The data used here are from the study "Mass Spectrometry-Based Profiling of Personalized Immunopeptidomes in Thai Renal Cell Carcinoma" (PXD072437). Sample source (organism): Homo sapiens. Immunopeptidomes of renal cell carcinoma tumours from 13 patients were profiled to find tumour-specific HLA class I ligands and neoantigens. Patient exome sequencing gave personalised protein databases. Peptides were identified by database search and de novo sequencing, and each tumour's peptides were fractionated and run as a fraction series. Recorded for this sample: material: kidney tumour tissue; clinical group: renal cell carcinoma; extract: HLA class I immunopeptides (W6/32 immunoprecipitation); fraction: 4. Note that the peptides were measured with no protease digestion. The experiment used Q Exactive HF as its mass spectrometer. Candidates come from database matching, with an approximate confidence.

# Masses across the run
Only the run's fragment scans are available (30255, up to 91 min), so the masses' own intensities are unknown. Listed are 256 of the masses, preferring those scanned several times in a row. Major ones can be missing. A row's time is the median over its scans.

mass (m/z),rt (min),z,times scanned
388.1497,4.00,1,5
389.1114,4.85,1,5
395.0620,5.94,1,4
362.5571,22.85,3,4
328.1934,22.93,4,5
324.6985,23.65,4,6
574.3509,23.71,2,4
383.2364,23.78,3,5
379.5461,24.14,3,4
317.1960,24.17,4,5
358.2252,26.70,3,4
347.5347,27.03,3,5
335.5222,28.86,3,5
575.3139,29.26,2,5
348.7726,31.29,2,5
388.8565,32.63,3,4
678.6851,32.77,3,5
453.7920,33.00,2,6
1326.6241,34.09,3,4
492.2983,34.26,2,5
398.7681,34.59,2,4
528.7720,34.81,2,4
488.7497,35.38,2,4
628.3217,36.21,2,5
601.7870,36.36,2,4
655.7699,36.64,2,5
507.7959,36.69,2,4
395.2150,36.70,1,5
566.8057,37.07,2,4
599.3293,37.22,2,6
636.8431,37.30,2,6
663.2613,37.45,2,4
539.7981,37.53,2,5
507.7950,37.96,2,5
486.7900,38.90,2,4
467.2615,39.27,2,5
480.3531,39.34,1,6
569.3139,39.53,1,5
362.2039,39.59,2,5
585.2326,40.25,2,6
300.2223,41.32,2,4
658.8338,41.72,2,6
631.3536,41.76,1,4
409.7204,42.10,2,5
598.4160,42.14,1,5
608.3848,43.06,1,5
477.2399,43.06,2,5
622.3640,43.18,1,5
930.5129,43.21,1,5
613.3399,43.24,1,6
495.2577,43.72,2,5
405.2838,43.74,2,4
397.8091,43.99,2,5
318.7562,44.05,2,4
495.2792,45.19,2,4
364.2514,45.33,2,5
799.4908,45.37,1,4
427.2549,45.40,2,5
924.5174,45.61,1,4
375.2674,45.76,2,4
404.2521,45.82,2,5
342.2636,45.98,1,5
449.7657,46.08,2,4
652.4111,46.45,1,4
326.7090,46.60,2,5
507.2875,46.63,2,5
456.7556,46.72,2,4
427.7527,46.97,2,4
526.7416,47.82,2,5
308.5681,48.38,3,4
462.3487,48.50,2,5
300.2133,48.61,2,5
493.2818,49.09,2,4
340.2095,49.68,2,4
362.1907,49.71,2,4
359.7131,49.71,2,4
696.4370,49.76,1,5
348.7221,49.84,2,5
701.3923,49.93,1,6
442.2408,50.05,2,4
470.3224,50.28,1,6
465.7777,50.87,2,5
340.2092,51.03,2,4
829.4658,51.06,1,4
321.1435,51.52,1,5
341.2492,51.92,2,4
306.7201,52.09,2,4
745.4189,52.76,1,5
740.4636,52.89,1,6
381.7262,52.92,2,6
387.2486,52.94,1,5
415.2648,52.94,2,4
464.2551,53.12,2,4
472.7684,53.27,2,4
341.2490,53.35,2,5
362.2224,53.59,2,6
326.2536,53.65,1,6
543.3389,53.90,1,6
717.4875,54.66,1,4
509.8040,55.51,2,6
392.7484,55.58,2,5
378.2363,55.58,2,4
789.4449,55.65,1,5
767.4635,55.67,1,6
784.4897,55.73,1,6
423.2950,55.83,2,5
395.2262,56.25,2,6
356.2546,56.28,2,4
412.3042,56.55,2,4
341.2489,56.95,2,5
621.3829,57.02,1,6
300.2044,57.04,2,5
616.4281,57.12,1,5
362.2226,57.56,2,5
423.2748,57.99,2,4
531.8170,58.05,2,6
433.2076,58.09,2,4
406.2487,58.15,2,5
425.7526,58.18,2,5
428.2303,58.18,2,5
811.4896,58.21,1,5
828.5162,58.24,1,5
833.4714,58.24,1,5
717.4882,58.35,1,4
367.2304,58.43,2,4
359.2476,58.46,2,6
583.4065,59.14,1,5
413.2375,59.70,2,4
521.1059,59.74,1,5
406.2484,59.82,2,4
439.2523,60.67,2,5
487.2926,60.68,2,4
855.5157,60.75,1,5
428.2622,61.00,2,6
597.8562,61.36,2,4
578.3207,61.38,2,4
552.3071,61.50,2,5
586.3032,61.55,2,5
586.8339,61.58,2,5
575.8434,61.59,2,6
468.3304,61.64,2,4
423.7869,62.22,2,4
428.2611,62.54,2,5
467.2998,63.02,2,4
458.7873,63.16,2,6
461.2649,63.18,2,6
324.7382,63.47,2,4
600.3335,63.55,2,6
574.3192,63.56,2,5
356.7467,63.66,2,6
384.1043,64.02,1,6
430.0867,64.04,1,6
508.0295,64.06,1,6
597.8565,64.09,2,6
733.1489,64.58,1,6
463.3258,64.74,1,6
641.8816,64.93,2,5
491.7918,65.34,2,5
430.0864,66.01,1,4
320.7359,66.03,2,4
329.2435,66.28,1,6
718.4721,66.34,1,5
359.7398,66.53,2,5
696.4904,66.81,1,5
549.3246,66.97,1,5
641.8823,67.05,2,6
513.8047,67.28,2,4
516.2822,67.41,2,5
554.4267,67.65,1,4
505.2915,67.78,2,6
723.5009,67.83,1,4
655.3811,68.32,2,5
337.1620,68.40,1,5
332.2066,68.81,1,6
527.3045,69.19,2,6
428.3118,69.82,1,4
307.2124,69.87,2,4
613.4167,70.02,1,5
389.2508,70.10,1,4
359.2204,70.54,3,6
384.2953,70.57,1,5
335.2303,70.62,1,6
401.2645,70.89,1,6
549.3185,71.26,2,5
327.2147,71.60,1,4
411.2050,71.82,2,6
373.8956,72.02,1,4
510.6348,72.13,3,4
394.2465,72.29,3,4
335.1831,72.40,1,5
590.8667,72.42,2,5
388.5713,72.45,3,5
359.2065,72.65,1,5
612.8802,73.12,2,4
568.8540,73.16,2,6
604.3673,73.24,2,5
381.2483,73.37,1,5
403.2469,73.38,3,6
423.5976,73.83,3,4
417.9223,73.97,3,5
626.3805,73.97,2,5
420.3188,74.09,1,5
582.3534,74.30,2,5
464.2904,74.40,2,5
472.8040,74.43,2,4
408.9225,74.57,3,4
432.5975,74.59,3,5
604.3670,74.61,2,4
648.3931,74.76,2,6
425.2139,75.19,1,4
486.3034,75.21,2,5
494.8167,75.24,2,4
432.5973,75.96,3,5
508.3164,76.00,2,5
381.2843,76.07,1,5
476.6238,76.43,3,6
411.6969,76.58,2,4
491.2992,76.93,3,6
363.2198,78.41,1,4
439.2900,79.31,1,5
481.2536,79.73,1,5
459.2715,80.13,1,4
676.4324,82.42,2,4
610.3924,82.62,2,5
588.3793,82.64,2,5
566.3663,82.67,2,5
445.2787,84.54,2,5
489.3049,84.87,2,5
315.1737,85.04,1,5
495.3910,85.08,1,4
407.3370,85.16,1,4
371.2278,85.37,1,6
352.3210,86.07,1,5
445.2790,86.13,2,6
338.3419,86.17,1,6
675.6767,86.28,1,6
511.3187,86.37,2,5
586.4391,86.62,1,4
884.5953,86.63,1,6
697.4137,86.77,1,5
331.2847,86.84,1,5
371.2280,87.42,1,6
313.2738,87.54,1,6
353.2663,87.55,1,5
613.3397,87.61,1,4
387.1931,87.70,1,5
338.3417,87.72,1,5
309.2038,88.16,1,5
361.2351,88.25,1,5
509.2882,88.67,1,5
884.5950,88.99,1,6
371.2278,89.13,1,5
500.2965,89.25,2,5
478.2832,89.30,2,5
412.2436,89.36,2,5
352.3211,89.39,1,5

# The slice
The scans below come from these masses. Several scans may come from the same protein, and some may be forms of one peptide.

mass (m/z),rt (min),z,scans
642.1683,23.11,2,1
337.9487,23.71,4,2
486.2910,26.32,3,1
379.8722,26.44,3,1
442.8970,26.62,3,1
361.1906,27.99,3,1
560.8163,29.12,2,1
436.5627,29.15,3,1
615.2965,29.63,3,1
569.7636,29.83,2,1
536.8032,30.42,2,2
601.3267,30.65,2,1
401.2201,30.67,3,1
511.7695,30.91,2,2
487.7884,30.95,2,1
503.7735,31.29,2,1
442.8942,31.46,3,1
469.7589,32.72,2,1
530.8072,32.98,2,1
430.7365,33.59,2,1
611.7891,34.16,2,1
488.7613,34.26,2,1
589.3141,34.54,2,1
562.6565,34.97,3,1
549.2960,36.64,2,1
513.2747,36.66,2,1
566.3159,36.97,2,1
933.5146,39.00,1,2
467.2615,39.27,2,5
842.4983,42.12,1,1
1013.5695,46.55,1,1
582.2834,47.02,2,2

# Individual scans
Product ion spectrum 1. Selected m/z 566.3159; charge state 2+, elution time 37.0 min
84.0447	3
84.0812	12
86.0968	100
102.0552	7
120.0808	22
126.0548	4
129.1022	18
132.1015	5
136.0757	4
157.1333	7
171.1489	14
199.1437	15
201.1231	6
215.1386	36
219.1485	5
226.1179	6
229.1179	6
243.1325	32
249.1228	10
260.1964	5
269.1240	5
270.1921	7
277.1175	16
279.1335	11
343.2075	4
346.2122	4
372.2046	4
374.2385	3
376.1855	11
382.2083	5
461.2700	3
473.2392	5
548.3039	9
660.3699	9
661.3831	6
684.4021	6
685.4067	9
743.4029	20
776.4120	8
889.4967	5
Best match: LEIDISSNKL
Est. probability: 90%
Alternative assignments: ELIDISSKNI, 5%
Another sequence also explains some of the peaks.
Protein: Leucine-rich repeat serine/threonine-protein kinase 1 (LRRK1, Q38SD2)
What each peak is for the leading candidate: {"84.0447": "Imm-E-H2O", "84.0812": "Imm-K-NH3", "86.0968": "Imm-L/I", "102.0552": "Imm-E", "132.1015": "y1", "201.1231": "internal IS", "215.1386": "a2", "229.1179": "internal ID", "243.1325": "b2", "260.1964": "y2", "374.2385": "y3", "461.2700": "y4", "548.3039": "y5", "661.3831": "y6", "776.4120": "y7", "889.4967": "y8"}

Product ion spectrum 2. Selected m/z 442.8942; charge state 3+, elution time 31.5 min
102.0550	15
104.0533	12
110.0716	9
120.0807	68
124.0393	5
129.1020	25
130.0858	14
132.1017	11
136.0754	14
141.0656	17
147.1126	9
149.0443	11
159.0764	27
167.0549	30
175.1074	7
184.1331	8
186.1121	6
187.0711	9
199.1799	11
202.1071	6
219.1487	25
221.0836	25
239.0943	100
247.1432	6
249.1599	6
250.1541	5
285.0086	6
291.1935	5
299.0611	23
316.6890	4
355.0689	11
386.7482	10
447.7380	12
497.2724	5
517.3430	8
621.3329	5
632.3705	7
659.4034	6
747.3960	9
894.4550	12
Best match: GEFVFDDKTRL
Est. probability: 99%
Protein: Protein WWC3 (WWC3, Q9ULE0)
What each peak is: {"102.0550": "Imm-E", "120.0807": "Imm-F", "132.1017": "y1", "159.0764": "a2", "187.0711": "b2", "316.6890": "y5^2", "447.7380": "y7^2", "497.2724": "y8^2", "517.3430": "y4", "632.3705": "y5", "747.3960": "y6", "894.4550": "y7"}

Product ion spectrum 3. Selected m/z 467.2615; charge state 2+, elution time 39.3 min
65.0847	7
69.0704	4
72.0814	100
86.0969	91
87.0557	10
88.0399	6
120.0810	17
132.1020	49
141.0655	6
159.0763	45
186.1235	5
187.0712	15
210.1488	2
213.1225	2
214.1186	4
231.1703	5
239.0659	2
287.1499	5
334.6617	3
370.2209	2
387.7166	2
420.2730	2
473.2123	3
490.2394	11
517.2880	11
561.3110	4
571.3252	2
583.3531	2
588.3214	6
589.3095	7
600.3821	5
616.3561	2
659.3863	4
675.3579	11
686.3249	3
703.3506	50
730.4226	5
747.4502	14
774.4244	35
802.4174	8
Best match: DAFRVNVI
Est. probability: 99%
Protein: AP-2 complex subunit mu (AP2M1, Q96CW1)
What each peak is: {"72.0814": "Imm-V", "86.0969": "Imm-L/I", "87.0557": "Imm-N", "88.0399": "a1", "120.0810": "Imm-F", "132.1020": "y1", "159.0763": "a2", "186.1235": "internal VN-CO", "187.0712": "b2", "214.1186": "internal VN", "231.1703": "y2", "370.2209": "internal RVN", "473.2123": "b4-NH3", "490.2394": "b4", "517.2880": "internal FRVN", "561.3110": "a5", "583.3531": "y5-NH3", "589.3095": "b5", "600.3821": "y5", "675.3579": "a6", "686.3249": "b6-NH3", "703.3506": "b6", "730.4226": "y6-NH3", "747.4502": "y6", "774.4244": "a7", "802.4174": "b7"}

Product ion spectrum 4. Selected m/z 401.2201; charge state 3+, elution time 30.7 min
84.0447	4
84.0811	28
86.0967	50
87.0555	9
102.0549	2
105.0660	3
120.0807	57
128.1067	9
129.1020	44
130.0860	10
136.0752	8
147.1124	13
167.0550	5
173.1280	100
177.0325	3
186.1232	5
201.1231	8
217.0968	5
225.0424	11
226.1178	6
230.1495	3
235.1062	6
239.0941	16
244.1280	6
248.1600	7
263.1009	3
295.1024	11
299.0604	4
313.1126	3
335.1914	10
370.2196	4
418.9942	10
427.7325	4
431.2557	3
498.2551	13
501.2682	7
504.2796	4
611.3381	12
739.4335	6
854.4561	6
Best match: SIFDKIYSTK
Est. probability: 99%
Protein: Vascular endothelial growth factor receptor 1 (FLT1, P17948)
What each peak is: {"84.0811": "Imm-K-NH3", "86.0967": "Imm-L/I", "120.0807": "Imm-F", "129.1020": "y1-H2O", "130.0860": "y1-NH3", "136.0752": "Imm-Y", "147.1124": "y1", "173.1280": "a2", "201.1231": "b2", "230.1495": "y2-H2O", "235.1062": "internal FD-CO", "244.1280": "internal DK", "248.1600": "y2", "263.1009": "internal FD", "335.1914": "y3", "370.2196": "y6^2", "427.7325": "y7^2", "498.2551": "y4", "501.2682": "y8^2", "504.2796": "internal IFDK", "611.3381": "y5", "739.4335": "y6", "854.4561": "y7"}

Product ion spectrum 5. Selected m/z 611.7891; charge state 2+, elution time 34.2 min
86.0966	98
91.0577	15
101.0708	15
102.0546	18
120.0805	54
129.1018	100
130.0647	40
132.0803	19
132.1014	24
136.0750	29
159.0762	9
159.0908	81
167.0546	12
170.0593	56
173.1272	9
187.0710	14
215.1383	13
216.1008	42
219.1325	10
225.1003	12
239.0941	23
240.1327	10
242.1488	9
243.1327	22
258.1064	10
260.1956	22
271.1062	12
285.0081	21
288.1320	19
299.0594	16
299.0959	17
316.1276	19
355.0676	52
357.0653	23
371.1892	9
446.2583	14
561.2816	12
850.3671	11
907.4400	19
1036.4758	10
Best match: WEAFQDGEKL
Est. probability: 99%
Protein: Neuronal pentraxin-2 (NPTX2, P47972)
What each peak is: {"86.0966": "Imm-L/I", "101.0708": "Imm-Q", "102.0546": "Imm-E", "120.0805": "Imm-F", "132.1014": "y1", "159.0908": "Imm-W", "260.1956": "y2", "288.1320": "a2", "316.1276": "b2", "446.2583": "y4", "561.2816": "y5", "907.4400": "y8", "1036.4758": "y9"}

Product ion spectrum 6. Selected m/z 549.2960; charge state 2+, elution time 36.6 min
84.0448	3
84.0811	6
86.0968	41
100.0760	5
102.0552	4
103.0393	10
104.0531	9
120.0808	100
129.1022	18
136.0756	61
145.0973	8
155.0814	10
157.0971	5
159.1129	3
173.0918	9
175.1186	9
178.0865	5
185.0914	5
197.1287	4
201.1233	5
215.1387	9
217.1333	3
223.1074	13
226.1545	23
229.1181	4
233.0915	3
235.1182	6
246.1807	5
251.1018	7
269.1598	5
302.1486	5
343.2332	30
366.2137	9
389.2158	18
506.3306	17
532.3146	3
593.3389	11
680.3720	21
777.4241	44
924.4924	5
Best match: YSVEYLPKV
Est. probability: 90%
Protein: Filamin-B (FLNB, O75369)
What each peak is: {"84.0448": "Imm-E-H2O", "84.0811": "Imm-K-NH3", "86.0968": "Imm-L/I", "100.0760": "y1-H2O", "102.0552": "Imm-E", "136.0756": "Imm-Y", "223.1074": "a2", "233.0915": "b2-H2O", "246.1807": "y2", "251.1018": "b2", "343.2332": "y3"}

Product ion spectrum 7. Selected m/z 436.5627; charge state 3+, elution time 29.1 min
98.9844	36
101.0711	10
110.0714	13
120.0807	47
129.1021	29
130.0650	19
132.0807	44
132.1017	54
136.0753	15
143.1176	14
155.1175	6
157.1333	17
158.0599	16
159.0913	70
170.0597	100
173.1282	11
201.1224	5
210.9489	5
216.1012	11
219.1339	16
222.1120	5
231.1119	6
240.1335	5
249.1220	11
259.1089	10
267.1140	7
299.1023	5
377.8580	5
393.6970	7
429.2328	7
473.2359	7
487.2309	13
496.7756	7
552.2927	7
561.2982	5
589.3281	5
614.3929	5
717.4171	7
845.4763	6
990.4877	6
Best match: WEFQKRDVSL
Est. probability: 99%
Protein: 182 kDa tankyrase-1-binding protein (TNKS1BP1, Q9C0C2)
What each peak is: {"101.0711": "Imm-Q", "120.0807": "Imm-F", "132.1017": "y1", "159.0913": "Imm-W", "201.1224": "y2-H2O", "219.1339": "y2", "429.2328": "b6-H2O^2", "487.2309": "b7-NH3^2", "496.7756": "y8^2", "552.2927": "y9-H2O^2", "561.2982": "y9^2", "589.3281": "y5", "717.4171": "y6", "845.4763": "y7", "990.4877": "b7"}

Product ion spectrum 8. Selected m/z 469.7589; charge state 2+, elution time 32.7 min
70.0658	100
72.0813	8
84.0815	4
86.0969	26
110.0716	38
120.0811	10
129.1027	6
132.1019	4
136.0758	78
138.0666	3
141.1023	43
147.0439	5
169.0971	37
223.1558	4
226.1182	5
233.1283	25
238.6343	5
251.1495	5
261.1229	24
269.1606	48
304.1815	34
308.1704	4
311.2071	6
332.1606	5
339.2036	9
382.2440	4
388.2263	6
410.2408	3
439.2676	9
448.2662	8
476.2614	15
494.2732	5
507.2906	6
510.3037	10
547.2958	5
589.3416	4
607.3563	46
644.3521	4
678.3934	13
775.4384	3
Best match: YPAPAGLHI
Est. probability: 99%
Protein: FERM and PDZ domain-containing protein 2 (FRMPD2, Q68DX3)
What each peak is: {"70.0658": "Imm-P", "86.0969": "Imm-L/I", "110.0716": "Imm-H", "132.1019": "y1", "136.0758": "Imm-Y", "141.1023": "internal PA-CO", "169.0971": "internal PA", "226.1182": "internal PAG", "233.1283": "a2", "251.1495": "y2-H2O", "261.1229": "b2", "269.1606": "y2", "304.1815": "y6^2", "308.1704": "internal GLH", "332.1606": "b3", "339.2036": "internal PAGL", "382.2440": "y3", "388.2263": "y8^2", "439.2676": "y4", "476.2614": "internal PAGLH", "507.2906": "internal PAPAGL", "510.3037": "y5", "607.3563": "y6", "678.3934": "y7", "775.4384": "y8"}

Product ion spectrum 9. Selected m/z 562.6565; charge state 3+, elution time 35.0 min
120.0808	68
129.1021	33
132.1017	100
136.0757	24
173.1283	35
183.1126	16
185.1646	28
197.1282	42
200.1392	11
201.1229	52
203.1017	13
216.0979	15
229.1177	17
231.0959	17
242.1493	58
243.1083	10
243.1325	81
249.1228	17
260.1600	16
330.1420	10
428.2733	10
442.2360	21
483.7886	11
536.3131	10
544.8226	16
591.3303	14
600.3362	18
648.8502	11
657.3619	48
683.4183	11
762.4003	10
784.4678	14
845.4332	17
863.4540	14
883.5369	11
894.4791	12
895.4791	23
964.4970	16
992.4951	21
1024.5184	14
Best match: GRLDKLTVTSQNLQL
Est. probability: 99%
Protein: HLA class II histocompatibility antigen gamma chain (CD74, P04233)
What each peak is: {"132.1017": "y1", "242.1493": "y2-H2O", "243.1325": "y2-NH3", "260.1600": "y2", "330.1420": "internal SQN", "442.2360": "b4", "483.7886": "b9-H2O^2", "536.3131": "b10^2", "591.3303": "b11-H2O^2", "600.3362": "b11^2", "648.8502": "b12-NH3^2", "657.3619": "b12^2", "683.4183": "b6", "784.4678": "b7", "883.5369": "b8"}

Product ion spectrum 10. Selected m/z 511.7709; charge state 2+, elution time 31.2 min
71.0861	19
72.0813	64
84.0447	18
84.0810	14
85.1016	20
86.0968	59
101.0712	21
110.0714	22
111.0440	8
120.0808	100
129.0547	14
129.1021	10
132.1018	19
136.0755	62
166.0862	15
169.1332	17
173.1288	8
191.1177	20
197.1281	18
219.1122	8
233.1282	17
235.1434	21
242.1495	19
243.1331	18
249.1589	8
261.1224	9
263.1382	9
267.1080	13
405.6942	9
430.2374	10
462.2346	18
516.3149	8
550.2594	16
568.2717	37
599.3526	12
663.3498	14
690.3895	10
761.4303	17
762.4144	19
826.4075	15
Best match: VPYM(+15.99)VERI
Est. probability: 99%
Protein: Transformation/transcription domain-associated protein (TRRAP, Q9Y4A5)
What each peak is: {"72.0813": "Imm-V", "84.0447": "Imm-E-H2O", "86.0968": "Imm-L/I", "132.1018": "y1", "136.0755": "Imm-Y", "169.1332": "a2", "197.1281": "b2", "430.2374": "y7-CH4SO^2", "462.2346": "y7^2", "516.3149": "y4", "599.3526": "y5-CH4SO", "663.3498": "y5", "762.4144": "y6-CH4SO", "826.4075": "y6"}

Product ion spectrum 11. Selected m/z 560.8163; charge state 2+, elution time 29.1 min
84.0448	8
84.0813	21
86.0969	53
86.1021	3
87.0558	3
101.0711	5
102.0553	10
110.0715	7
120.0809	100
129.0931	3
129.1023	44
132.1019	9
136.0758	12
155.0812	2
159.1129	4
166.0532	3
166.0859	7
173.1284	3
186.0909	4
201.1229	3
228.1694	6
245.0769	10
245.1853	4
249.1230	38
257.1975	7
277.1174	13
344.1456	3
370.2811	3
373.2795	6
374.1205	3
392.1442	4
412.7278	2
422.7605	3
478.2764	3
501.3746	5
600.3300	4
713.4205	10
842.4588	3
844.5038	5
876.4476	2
Best match: FEDEVKKLL
Est. probability: 99%
Protein: eIF5-mimic protein 2 (BZW1, Q7L1Q6)
What each peak is: {"84.0448": "Imm-E-H2O", "84.0813": "Imm-K-NH3", "86.0969": "Imm-L/I", "102.0553": "Imm-E", "120.0809": "Imm-F", "132.1019": "y1", "228.1694": "internal VK", "245.0769": "internal ED", "245.1853": "y2", "249.1230": "a2", "257.1975": "internal KK", "277.1174": "b2", "344.1456": "internal DEV", "370.2811": "internal KKL", "373.2795": "y3", "374.1205": "internal EDE", "392.1442": "b3", "422.7605": "y7^2", "478.2764": "y8-H2O^2", "501.3746": "y4", "844.5038": "y7", "876.4476": "b7"}

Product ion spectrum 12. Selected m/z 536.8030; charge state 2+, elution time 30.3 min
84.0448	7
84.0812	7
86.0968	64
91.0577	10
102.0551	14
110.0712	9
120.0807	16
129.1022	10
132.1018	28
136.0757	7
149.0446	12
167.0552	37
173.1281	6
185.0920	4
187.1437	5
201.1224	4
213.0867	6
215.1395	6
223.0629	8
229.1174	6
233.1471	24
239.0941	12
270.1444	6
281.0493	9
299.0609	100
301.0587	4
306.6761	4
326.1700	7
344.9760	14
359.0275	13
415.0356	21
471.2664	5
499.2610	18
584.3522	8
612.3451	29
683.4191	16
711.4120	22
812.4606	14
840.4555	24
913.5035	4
Best match: RENVLVETL
Est. probability: 99%
Protein: Amine oxidase [flavin-containing] B (MAOB, P27338)
What each peak is: {"84.0448": "Imm-E-H2O", "86.0968": "Imm-L/I", "102.0551": "Imm-E", "132.1018": "y1", "215.1395": "y2-H2O", "233.1471": "y2", "306.6761": "b5^2", "471.2664": "a4", "499.2610": "b4", "584.3522": "a5", "612.3451": "b5", "683.4191": "a6", "711.4120": "b6", "812.4606": "a7", "840.4555": "b7"}

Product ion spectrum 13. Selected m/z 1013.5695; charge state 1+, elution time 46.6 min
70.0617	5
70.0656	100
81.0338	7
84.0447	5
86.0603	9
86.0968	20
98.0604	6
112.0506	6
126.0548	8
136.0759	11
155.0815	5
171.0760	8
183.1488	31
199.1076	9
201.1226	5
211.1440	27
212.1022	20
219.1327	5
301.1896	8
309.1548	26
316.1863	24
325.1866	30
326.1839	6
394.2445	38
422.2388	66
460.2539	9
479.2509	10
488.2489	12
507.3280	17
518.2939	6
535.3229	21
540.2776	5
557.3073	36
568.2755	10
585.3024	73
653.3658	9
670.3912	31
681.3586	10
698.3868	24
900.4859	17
Best match: LPPNLYPTV
Est. probability: 99%
Protein: Ran-binding protein 9 (RANBP9, Q96S59)
What each peak is: {"70.0656": "Imm-P", "86.0968": "Imm-L/I", "136.0759": "Imm-Y", "183.1488": "a2", "199.1076": "internal PT", "201.1226": "y2-H2O", "211.1440": "b2", "212.1022": "internal PN", "219.1327": "y2", "309.1548": "internal PPN", "316.1863": "y3", "325.1866": "internal PNL", "394.2445": "a4", "422.2388": "b4", "479.2509": "y4", "488.2489": "internal PNLY", "507.3280": "a5", "518.2939": "b5-NH3", "535.3229": "b5", "585.3024": "internal PPNLY", "670.3912": "a6", "681.3586": "b6-NH3", "698.3868": "b6", "900.4859": "y8"}

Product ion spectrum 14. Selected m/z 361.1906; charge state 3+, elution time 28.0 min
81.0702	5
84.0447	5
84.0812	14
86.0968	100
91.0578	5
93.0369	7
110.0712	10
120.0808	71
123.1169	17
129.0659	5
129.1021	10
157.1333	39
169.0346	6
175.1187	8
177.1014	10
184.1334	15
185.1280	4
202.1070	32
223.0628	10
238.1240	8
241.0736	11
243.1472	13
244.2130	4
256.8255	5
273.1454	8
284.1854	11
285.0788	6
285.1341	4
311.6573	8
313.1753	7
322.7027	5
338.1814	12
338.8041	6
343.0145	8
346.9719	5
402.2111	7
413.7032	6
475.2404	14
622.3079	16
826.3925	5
Best match: AIAGFFHYR
Est. probability: 99%
Protein: Low-density lipoprotein receptor-related protein 2 (LRP2, P98164)
What each peak is: {"86.0968": "Imm-L/I", "110.0712": "Imm-H", "120.0808": "Imm-F", "129.0659": "internal AG", "157.1333": "a2", "175.1187": "y1", "185.1280": "b2", "238.1240": "y3^2", "285.1341": "internal FH", "311.6573": "y4^2", "338.1814": "y2", "413.7032": "y6^2", "475.2404": "y3", "622.3079": "y4", "826.3925": "y6"}

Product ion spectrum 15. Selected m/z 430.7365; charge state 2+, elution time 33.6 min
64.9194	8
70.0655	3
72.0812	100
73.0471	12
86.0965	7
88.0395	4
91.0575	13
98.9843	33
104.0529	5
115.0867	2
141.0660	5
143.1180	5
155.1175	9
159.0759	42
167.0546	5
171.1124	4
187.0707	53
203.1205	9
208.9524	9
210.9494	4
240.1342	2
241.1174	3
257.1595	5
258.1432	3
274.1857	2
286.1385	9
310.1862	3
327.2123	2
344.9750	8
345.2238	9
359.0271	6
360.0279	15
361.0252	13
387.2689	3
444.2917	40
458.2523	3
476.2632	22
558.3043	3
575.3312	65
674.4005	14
Best match: DAVMGLRV
Est. probability: 99%
Protein: von Willebrand factor (VWF, P04275)
What each peak is: {"72.0812": "Imm-V", "86.0965": "Imm-L/I", "88.0395": "a1", "104.0529": "Imm-M", "143.1180": "internal AV-CO", "159.0759": "a2", "171.1124": "internal AV", "187.0707": "b2", "257.1595": "y2-NH3", "258.1432": "a3", "274.1857": "y2", "286.1385": "b3", "327.2123": "internal GLR", "387.2689": "y3", "444.2917": "y4", "458.2523": "internal MGLR", "558.3043": "y5-NH3", "575.3312": "y5", "674.4005": "y6"}

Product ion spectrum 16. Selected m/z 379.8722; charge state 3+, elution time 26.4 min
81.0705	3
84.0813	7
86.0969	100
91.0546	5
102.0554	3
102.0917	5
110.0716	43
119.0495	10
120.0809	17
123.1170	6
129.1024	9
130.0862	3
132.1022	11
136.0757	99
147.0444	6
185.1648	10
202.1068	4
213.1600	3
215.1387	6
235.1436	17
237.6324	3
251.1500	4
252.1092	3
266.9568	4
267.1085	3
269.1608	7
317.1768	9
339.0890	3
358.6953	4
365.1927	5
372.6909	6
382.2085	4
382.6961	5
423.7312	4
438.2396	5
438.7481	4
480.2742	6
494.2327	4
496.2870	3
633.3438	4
Best match: YVLEHNLHL
Est. probability: 98%
Protein: Mediator of RNA polymerase II transcription subunit 17 (MED17, Q9NVC6)
What each peak is: {"86.0969": "Imm-L/I", "102.0554": "Imm-E", "110.0716": "Imm-H", "132.1022": "y1", "136.0757": "Imm-Y", "185.1648": "internal VL-CO", "213.1600": "internal VL", "235.1436": "a2", "251.1500": "y2-H2O", "252.1092": "internal HN", "267.1085": "internal EH", "269.1608": "y2", "317.1768": "y5^2", "365.1927": "internal HNL", "372.6909": "y6-H2O^2", "438.2396": "y7^2", "494.2327": "internal LEHN", "496.2870": "y4", "633.3438": "y5"}

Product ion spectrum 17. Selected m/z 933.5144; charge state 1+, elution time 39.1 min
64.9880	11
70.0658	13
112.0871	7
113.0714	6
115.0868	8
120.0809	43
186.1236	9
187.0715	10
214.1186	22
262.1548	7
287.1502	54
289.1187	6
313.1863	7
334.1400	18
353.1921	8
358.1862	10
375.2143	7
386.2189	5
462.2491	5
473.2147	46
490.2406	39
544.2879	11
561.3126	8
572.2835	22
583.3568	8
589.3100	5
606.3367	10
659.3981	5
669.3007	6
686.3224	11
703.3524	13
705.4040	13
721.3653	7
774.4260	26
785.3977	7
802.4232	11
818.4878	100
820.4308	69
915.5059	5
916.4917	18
The same neutral mass as scan 3, in a different charge state and at about the same time. The peaks in common include that scan's b2, b4, b5, b6 and b7.
Best match: DAFRVNVI
Est. probability: 99%
Protein: AP-2 complex subunit mu (AP2M1, Q96CW1)
What each peak is: {"112.0871": "Imm-R-NH3", "120.0809": "Imm-F", "186.1236": "internal VN-CO", "187.0715": "b2", "214.1186": "internal VN", "313.1863": "internal VNV", "334.1400": "b3", "375.2143": "internal AFR", "462.2491": "a4", "473.2147": "b4-NH3", "490.2406": "b4", "561.3126": "a5", "572.2835": "b5-NH3", "583.3568": "y5-NH3", "589.3100": "b5", "686.3224": "b6-NH3", "703.3524": "b6", "774.4260": "a7", "785.3977": "b7-NH3", "802.4232": "b7", "818.4878": "y7", "915.5059": "parent-H2O", "916.4917": "parent-NH3"}

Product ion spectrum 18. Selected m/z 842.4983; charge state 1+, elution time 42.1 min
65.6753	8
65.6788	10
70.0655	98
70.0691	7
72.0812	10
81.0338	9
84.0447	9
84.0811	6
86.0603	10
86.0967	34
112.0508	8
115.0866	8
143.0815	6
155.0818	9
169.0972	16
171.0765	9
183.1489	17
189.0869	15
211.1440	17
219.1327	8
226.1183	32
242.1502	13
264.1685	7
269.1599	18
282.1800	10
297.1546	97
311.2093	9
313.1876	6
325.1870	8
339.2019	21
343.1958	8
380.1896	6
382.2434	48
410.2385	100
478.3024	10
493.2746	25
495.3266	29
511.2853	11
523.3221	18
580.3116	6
Best match: LPAGALTSI
Est. probability: 99%
Protein: Patatin-like phospholipase domain-containing protein 7 (PNPLA7, Q6ZV29)
What each peak is: {"70.0655": "Imm-P", "86.0967": "Imm-L/I", "169.0972": "internal PA", "171.0765": "internal TS-H2O", "183.1489": "a2", "189.0869": "internal TS", "211.1440": "b2", "219.1327": "y2", "226.1183": "internal PAG", "242.1502": "internal GAL", "282.1800": "b3", "297.1546": "internal PAGA", "311.2093": "a4", "313.1876": "internal AGAL", "339.2019": "b4", "343.1958": "internal GALT", "382.2434": "a5", "410.2385": "b5", "495.3266": "a6", "511.2853": "internal PAGALT", "523.3221": "b6"}

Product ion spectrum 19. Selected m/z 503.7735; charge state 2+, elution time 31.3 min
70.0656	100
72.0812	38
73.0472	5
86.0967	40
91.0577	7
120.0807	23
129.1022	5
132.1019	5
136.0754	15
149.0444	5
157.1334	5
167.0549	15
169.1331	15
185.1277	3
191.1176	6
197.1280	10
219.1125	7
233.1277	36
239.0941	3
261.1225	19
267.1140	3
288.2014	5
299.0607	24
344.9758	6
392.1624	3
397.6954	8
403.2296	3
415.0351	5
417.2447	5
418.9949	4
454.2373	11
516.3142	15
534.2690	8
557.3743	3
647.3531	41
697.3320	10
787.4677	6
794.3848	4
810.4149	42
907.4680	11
Against scan 10, this peptide measures about 15.99 Da lighter. Shared peaks include scan 10's b2, y1 and y4. Moved by the same mass, divided by the ion's charge: scan 10's y5 to 647.3531, y6 to 810.4149, y7^2 to 454.2373.
Best match: VPYMVERI
Est. probability: 99%
Protein: Transformation/transcription domain-associated protein (TRRAP, Q9Y4A5)
What each peak is: {"70.0656": "Imm-P", "72.0812": "Imm-V", "86.0967": "Imm-L/I", "132.1019": "y1", "136.0754": "Imm-Y", "169.1331": "a2", "197.1280": "b2", "233.1277": "internal PY-CO", "261.1225": "internal PY", "288.2014": "y2", "392.1624": "internal PYM", "417.2447": "y3", "454.2373": "y7^2", "516.3142": "y4", "647.3531": "y5", "810.4149": "y6", "907.4680": "y7"}

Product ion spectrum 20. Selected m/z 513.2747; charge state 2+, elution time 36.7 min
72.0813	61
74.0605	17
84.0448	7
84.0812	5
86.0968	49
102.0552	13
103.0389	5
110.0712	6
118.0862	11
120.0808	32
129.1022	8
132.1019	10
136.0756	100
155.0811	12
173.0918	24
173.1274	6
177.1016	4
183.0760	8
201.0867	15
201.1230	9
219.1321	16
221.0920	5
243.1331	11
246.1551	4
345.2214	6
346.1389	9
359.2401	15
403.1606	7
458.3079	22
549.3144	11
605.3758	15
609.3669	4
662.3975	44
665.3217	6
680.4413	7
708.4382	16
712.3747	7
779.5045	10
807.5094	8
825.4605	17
Best match: EAYGFVARI
Est. probability: 99%
Protein: von Willebrand factor (VWF, P04275)
What each peak is: {"72.0813": "Imm-V", "84.0448": "Imm-E-H2O", "86.0968": "Imm-L/I", "102.0552": "a1", "120.0808": "Imm-F", "132.1019": "y1", "136.0756": "Imm-Y", "173.0918": "a2", "183.0760": "b2-H2O", "201.0867": "b2", "221.0920": "internal YG", "346.1389": "b3-H2O", "359.2401": "y3", "403.1606": "b4-H2O", "458.3079": "y4", "605.3758": "y5", "662.3975": "y6", "825.4605": "y7"}

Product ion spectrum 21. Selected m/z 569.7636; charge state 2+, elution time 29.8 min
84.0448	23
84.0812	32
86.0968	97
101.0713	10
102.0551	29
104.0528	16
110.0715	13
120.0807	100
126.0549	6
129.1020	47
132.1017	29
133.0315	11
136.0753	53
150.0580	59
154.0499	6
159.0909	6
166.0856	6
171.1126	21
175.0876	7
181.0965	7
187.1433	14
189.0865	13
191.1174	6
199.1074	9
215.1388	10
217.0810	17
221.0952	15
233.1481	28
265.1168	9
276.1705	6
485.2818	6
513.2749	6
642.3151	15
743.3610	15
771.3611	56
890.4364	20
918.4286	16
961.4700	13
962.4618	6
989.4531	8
Best match: RENIEEFAM
Est. probability: 99%
Protein: Armadillo repeat-containing protein 6 (ARMC6, Q6NXE6)
What each peak is: {"84.0448": "Imm-E-H2O", "86.0968": "Imm-L/I", "102.0551": "Imm-E", "104.0528": "Imm-M", "120.0807": "Imm-F", "150.0580": "y1", "221.0952": "y2", "485.2818": "a4", "513.2749": "b4", "642.3151": "b5", "743.3610": "a6", "771.3611": "b6", "890.4364": "a7", "918.4286": "b7", "961.4700": "a8", "989.4531": "b8"}

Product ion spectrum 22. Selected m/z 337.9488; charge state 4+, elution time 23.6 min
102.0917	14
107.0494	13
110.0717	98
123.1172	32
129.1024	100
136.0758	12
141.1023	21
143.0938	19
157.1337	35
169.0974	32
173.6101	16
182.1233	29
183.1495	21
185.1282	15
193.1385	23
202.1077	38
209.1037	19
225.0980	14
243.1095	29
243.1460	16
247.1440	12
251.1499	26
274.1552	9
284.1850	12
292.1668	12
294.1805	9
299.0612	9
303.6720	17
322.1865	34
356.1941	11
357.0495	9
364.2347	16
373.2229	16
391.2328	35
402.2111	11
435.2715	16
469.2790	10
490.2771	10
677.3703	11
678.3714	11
Best match: KYVPAIAHLIHS
Est. probability: 99%
Protein: Probable serine carboxypeptidase CPVL (CPVL, Q9H3G5)
What each peak is: {"110.0717": "Imm-H", "136.0758": "Imm-Y", "225.0980": "y2-H2O", "243.1095": "y2", "274.1552": "b2-H2O", "292.1668": "b2", "303.6720": "y5^2", "322.1865": "internal IAH", "356.1941": "y3", "364.2347": "internal HLI", "373.2229": "b3-H2O", "391.2328": "b3", "435.2715": "internal IAHL", "469.2790": "y4", "490.2771": "internal PAIAH", "677.3703": "y6"}

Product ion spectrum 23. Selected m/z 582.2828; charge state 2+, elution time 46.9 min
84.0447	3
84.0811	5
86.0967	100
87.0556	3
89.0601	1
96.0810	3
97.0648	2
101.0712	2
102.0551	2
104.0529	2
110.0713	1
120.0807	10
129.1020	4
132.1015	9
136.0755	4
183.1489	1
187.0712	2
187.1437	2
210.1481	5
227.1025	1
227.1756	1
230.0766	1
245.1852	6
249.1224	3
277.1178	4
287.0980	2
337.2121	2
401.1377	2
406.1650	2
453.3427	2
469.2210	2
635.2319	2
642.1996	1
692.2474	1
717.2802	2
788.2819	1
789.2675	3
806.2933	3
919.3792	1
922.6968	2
Best match: FEENDGNIIL
Est. probability: 99%
Protein: Liprin-beta-1 (PPFIBP1, Q86W92)
What each peak is: {"84.0447": "Imm-E-H2O", "86.0967": "Imm-L/I", "87.0556": "Imm-N", "102.0551": "Imm-E", "120.0807": "Imm-F", "132.1015": "y1", "227.1756": "y2-H2O", "230.0766": "internal ND", "245.1852": "y2", "249.1224": "a2", "277.1178": "b2", "287.0980": "internal NDG", "401.1377": "internal NDGN", "406.1650": "b3", "635.2319": "b5", "692.2474": "b6", "788.2819": "b7-H2O", "789.2675": "b7-NH3", "806.2933": "b7", "919.3792": "b8"}

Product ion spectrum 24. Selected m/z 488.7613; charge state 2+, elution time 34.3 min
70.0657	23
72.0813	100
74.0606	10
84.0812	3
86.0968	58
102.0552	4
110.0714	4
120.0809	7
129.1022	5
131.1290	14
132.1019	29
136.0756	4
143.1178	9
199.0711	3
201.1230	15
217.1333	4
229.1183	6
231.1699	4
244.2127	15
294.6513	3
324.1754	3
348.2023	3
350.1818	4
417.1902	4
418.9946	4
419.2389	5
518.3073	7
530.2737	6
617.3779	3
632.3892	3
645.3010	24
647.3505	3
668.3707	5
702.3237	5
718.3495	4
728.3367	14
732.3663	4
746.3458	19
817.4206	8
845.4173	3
Best match: REMLDTVL
Est. probability: 99%
Protein: Serine palmitoyltransferase 3 (SPTLC3, Q9NUV7)
What each peak is: {"72.0813": "Imm-V", "74.0606": "Imm-T", "86.0968": "Imm-L/I", "102.0552": "Imm-E", "132.1019": "y1", "201.1230": "internal TV", "229.1183": "internal LD", "231.1699": "y2", "417.1902": "b3", "530.2737": "b4", "645.3010": "b5", "718.3495": "a6", "728.3367": "b6-H2O", "746.3458": "b6", "817.4206": "a7", "845.4173": "b7"}

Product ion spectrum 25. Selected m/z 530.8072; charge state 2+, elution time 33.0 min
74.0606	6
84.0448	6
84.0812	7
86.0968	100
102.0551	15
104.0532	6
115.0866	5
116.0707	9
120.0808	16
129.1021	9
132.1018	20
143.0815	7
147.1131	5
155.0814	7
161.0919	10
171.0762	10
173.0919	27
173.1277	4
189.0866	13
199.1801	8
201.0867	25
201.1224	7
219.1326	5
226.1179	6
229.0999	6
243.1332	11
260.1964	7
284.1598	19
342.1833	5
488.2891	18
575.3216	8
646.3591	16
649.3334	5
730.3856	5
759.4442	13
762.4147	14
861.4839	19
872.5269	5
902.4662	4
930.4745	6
Best match: STLLASPMLK
Est. probability: 99%
Protein: Vascular endothelial growth factor receptor 1 (FLT1, P17948)
What each peak is: {"74.0606": "Imm-T", "84.0812": "Imm-K-NH3", "86.0968": "Imm-L/I", "104.0532": "Imm-M", "129.1021": "y1-H2O", "147.1131": "y1", "161.0919": "a2", "171.0762": "b2-H2O", "189.0866": "b2", "229.0999": "internal PM", "260.1964": "y2", "284.1598": "b3-H2O", "342.1833": "internal PML", "488.2891": "y4", "575.3216": "y5", "646.3591": "y6", "759.4442": "y7", "872.5269": "y8"}

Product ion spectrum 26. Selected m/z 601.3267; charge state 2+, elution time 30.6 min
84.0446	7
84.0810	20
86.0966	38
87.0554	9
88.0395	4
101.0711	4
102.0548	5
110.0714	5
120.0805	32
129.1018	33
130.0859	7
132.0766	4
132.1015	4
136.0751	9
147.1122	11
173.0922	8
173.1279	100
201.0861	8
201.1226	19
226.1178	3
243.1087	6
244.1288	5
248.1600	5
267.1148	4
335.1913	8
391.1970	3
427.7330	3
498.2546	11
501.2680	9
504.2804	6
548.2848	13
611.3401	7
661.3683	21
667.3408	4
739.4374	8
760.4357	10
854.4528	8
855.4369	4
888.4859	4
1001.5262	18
Same neutral mass as scan 4, in a different charge state and at about the same time. The peaks in common include scan 4's y2, y3, y4, y5, y6, y7, y7^2 and y8^2.
Best match: SIFDKIYSTK
Est. probability: 99%
Protein: Vascular endothelial growth factor receptor 1 (FLT1, P17948)
What each peak is: {"84.0810": "Imm-K-NH3", "86.0966": "Imm-L/I", "88.0395": "Imm-D", "120.0805": "Imm-F", "129.1018": "y1-H2O", "130.0859": "y1-NH3", "136.0751": "Imm-Y", "147.1122": "y1", "173.1279": "a2", "201.1226": "b2", "244.1288": "internal DK", "248.1600": "y2", "335.1913": "y3", "391.1970": "internal FDK", "427.7330": "y7^2", "498.2546": "y4", "501.2680": "y8^2", "504.2804": "internal IFDK", "611.3401": "y5", "739.4374": "y6", "854.4528": "y7", "1001.5262": "y8"}

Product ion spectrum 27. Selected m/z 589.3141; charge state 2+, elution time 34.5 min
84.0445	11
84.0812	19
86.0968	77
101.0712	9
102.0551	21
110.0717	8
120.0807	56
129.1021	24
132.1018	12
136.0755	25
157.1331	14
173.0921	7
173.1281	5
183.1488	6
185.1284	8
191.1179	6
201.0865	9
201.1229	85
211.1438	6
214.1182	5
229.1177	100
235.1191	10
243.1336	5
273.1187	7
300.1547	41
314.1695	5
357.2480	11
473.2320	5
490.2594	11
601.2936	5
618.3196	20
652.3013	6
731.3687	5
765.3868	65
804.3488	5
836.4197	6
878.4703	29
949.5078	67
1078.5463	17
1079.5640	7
Best match: VEALFQRDSL
Est. probability: 99%
Protein: Nuclear pore complex protein Nup107 (NUP107, P57740)
What each peak is: {"84.0445": "Imm-E-H2O", "86.0968": "Imm-L/I", "101.0712": "Imm-Q", "102.0551": "Imm-E", "120.0807": "Imm-F", "132.1018": "y1", "157.1331": "internal AL-CO", "173.0921": "internal EA-CO", "185.1284": "internal AL", "201.0865": "internal EA", "201.1229": "a2", "229.1177": "b2", "300.1547": "b3", "314.1695": "internal EAL", "473.2320": "y4-NH3", "490.2594": "y4", "601.2936": "y5-NH3", "618.3196": "y5", "765.3868": "y6", "878.4703": "y7", "949.5078": "y8", "1078.5463": "y9"}

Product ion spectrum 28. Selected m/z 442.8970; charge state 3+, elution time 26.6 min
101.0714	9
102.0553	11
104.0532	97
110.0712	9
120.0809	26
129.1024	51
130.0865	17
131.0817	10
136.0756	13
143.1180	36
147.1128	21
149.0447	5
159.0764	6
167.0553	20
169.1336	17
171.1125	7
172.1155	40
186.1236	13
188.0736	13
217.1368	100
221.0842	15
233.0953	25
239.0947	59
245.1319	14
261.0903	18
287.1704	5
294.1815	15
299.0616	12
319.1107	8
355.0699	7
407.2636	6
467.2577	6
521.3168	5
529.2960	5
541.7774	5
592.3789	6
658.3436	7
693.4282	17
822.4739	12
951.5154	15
Best match: MIMEETGKIFK
Est. probability: 99%
Protein: Proliferation-associated protein 2G4 (PA2G4, Q9UQ80)
What each peak is: {"102.0553": "Imm-E", "104.0532": "Imm-M", "120.0809": "Imm-F", "129.1024": "y1-H2O", "130.0865": "y1-NH3", "131.0817": "internal TG-CO", "147.1128": "y1", "159.0764": "internal TG", "186.1236": "internal GK", "217.1368": "a2", "233.0953": "internal ME-CO", "245.1319": "b2", "261.0903": "internal ME", "287.1704": "internal TGK", "294.1815": "y2", "407.2636": "y3", "467.2577": "y8-H2O^2", "541.7774": "y9^2", "592.3789": "y5", "693.4282": "y6", "822.4739": "y7", "951.5154": "y8"}

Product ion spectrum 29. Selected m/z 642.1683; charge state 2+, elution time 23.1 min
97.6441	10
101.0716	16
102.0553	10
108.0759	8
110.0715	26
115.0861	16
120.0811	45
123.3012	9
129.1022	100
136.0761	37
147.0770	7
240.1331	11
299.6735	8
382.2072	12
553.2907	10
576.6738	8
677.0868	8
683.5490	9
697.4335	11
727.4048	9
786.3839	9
Best match: unidentified

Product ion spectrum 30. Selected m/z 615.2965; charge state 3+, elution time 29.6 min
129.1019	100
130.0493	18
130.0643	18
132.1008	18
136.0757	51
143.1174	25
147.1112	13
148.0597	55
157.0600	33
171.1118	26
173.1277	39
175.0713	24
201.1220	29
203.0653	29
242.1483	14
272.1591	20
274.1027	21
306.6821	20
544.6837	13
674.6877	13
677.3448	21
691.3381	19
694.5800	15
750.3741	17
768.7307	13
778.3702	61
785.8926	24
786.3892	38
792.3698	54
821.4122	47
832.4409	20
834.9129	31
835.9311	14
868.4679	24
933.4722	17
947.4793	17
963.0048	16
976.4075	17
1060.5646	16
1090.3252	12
Best match: SDAASQRMEPRAPWIE
Est. probability: 90%
Protein: HLA class I histocompatibility antigen, A alpha chain (HLA-A, P04439)
What each peak is: {"130.0493": "y1-H2O", "148.0597": "y1", "175.0713": "a2", "203.0653": "b2", "274.1027": "b3", "750.3741": "y12^2", "785.8926": "y13^2", "786.3892": "y13^2+i", "792.3698": "b14^2", "821.4122": "y14^2", "868.4679": "y7", "976.4075": "b9"}

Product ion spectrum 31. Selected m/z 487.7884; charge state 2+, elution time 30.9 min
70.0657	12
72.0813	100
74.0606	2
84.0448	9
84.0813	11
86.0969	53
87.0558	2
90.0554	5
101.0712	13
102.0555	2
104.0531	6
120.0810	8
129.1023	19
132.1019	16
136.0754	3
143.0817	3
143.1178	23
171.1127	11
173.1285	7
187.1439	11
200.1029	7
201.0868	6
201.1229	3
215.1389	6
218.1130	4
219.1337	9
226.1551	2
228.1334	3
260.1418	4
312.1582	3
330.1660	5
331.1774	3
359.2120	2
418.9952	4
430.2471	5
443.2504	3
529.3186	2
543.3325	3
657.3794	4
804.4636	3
Best match: VAMKVLNSI
Est. probability: 99%
Protein: Regulatory-associated protein of mTOR (RPTOR, Q8N122)
What each peak is: {"72.0813": "Imm-V", "84.0813": "Imm-K-NH3", "86.0969": "Imm-L/I", "87.0558": "Imm-N", "104.0531": "Imm-M", "132.1019": "y1", "143.1178": "a2", "171.1127": "b2", "201.1229": "y2-H2O", "219.1337": "y2", "228.1334": "internal LN", "260.1418": "internal MK", "331.1774": "internal AMK", "359.2120": "internal MKV", "430.2471": "b4", "529.3186": "b5", "804.4636": "y7"}

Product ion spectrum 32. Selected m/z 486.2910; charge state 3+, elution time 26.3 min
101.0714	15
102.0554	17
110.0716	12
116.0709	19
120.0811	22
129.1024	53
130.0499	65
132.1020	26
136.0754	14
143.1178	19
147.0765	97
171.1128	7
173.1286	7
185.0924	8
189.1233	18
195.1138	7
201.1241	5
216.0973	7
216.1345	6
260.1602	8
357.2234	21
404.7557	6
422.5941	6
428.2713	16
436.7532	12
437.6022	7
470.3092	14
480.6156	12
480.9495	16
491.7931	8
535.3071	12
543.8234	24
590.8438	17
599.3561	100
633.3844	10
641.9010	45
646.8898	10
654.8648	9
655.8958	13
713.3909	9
Best match: RSILENLRSKIQ
Est. probability: 99%
Protein: Fibrinogen beta chain (FGB, P02675)
What each peak is: {"101.0714": "Imm-Q", "102.0554": "Imm-E", "130.0499": "y1-NH3", "147.0765": "y1", "173.1286": "internal SI-CO", "201.1241": "internal SI", "216.1345": "internal SK", "260.1602": "y2", "357.2234": "b3", "470.3092": "b4", "480.6156": "parent-NH3^3", "480.9495": "parent-NH3^3+i", "491.7931": "b8^2", "535.3071": "b9^2", "590.8438": "b10-NH3^2", "599.3561": "b5", "646.8898": "b11-H2O^2", "655.8958": "b11^2", "713.3909": "b6"}

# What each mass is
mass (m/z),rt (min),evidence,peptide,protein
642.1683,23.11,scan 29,unknown,-
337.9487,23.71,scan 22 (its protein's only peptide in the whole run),KYVPAIAHLIHS,CPVL (rests on one peptide)
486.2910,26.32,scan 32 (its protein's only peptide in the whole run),RSILENLRSKIQ,FGB (rests on one peptide)
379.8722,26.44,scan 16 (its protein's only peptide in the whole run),YVLEHNLHL,MED17 (rests on one peptide)
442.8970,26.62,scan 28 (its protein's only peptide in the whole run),MIMEETGKIFK,PA2G4 (rests on one peptide)
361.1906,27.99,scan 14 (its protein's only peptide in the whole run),AIAGFFHYR,LRP2 (rests on one peptide)
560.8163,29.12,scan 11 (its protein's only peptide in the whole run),FEDEVKKLL,BZW1 (rests on one peptide)
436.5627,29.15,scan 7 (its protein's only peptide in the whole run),WEFQKRDVSL,TNKS1BP1 (rests on one peptide)
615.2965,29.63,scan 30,SDAASQRMEPRAPWIE,HLA-A
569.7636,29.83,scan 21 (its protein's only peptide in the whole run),RENIEEFAM,ARMC6 (rests on one peptide)
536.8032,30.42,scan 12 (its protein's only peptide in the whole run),RENVLVETL,MAOB (rests on one peptide)
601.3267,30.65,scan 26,SIFDKIYSTK,FLT1
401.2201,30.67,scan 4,SIFDKIYSTK,FLT1
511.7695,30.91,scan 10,VPYM(+15.99)VERI,TRRAP
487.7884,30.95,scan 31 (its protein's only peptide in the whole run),VAMKVLNSI,RPTOR (rests on one peptide)
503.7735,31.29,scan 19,VPYMVERI,TRRAP
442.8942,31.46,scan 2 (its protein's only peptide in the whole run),GEFVFDDKTRL,WWC3 (rests on one peptide)
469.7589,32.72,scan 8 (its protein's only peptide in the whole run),YPAPAGLHI,FRMPD2 (rests on one peptide)
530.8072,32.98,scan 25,STLLASPMLK,FLT1
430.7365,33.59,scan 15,DAVMGLRV,VWF
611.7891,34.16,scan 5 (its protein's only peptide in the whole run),WEAFQDGEKL,NPTX2 (rests on one peptide)
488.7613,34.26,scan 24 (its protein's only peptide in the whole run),REMLDTVL,SPTLC3 (rests on one peptide)
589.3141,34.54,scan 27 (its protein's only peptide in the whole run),VEALFQRDSL,NUP107 (rests on one peptide)
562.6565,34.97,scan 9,GRLDKLTVTSQNLQL,CD74
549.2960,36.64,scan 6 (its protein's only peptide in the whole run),YSVEYLPKV,FLNB (rests on one peptide)
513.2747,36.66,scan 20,EAYGFVARI,VWF
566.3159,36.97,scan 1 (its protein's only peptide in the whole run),LEIDISSNKL,LRRK1 (rests on one peptide)
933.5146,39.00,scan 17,DAFRVNVI,AP2M1
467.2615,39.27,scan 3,DAFRVNVI,AP2M1
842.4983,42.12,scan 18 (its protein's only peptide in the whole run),LPAGALTSI,PNPLA7 (rests on one peptide)
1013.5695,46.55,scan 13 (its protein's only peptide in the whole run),LPPNLYPTV,RANBP9 (rests on one peptide)
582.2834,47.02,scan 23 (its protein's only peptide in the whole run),FEENDGNIIL,PPFIBP1 (rests on one peptide)

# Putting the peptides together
- Scans 4, 25 and 26: 2 peptides of Vascular endothelial growth factor receptor 1 (FLT1, P17948). These scans cover residues 1070-1079 and 1247-1256 of its 1338 residues.
- Scans 15 and 20: 2 peptides of von Willebrand factor (VWF, P04275). These scans cover residues 132-140 and 2458-2465 of its 2813 residues.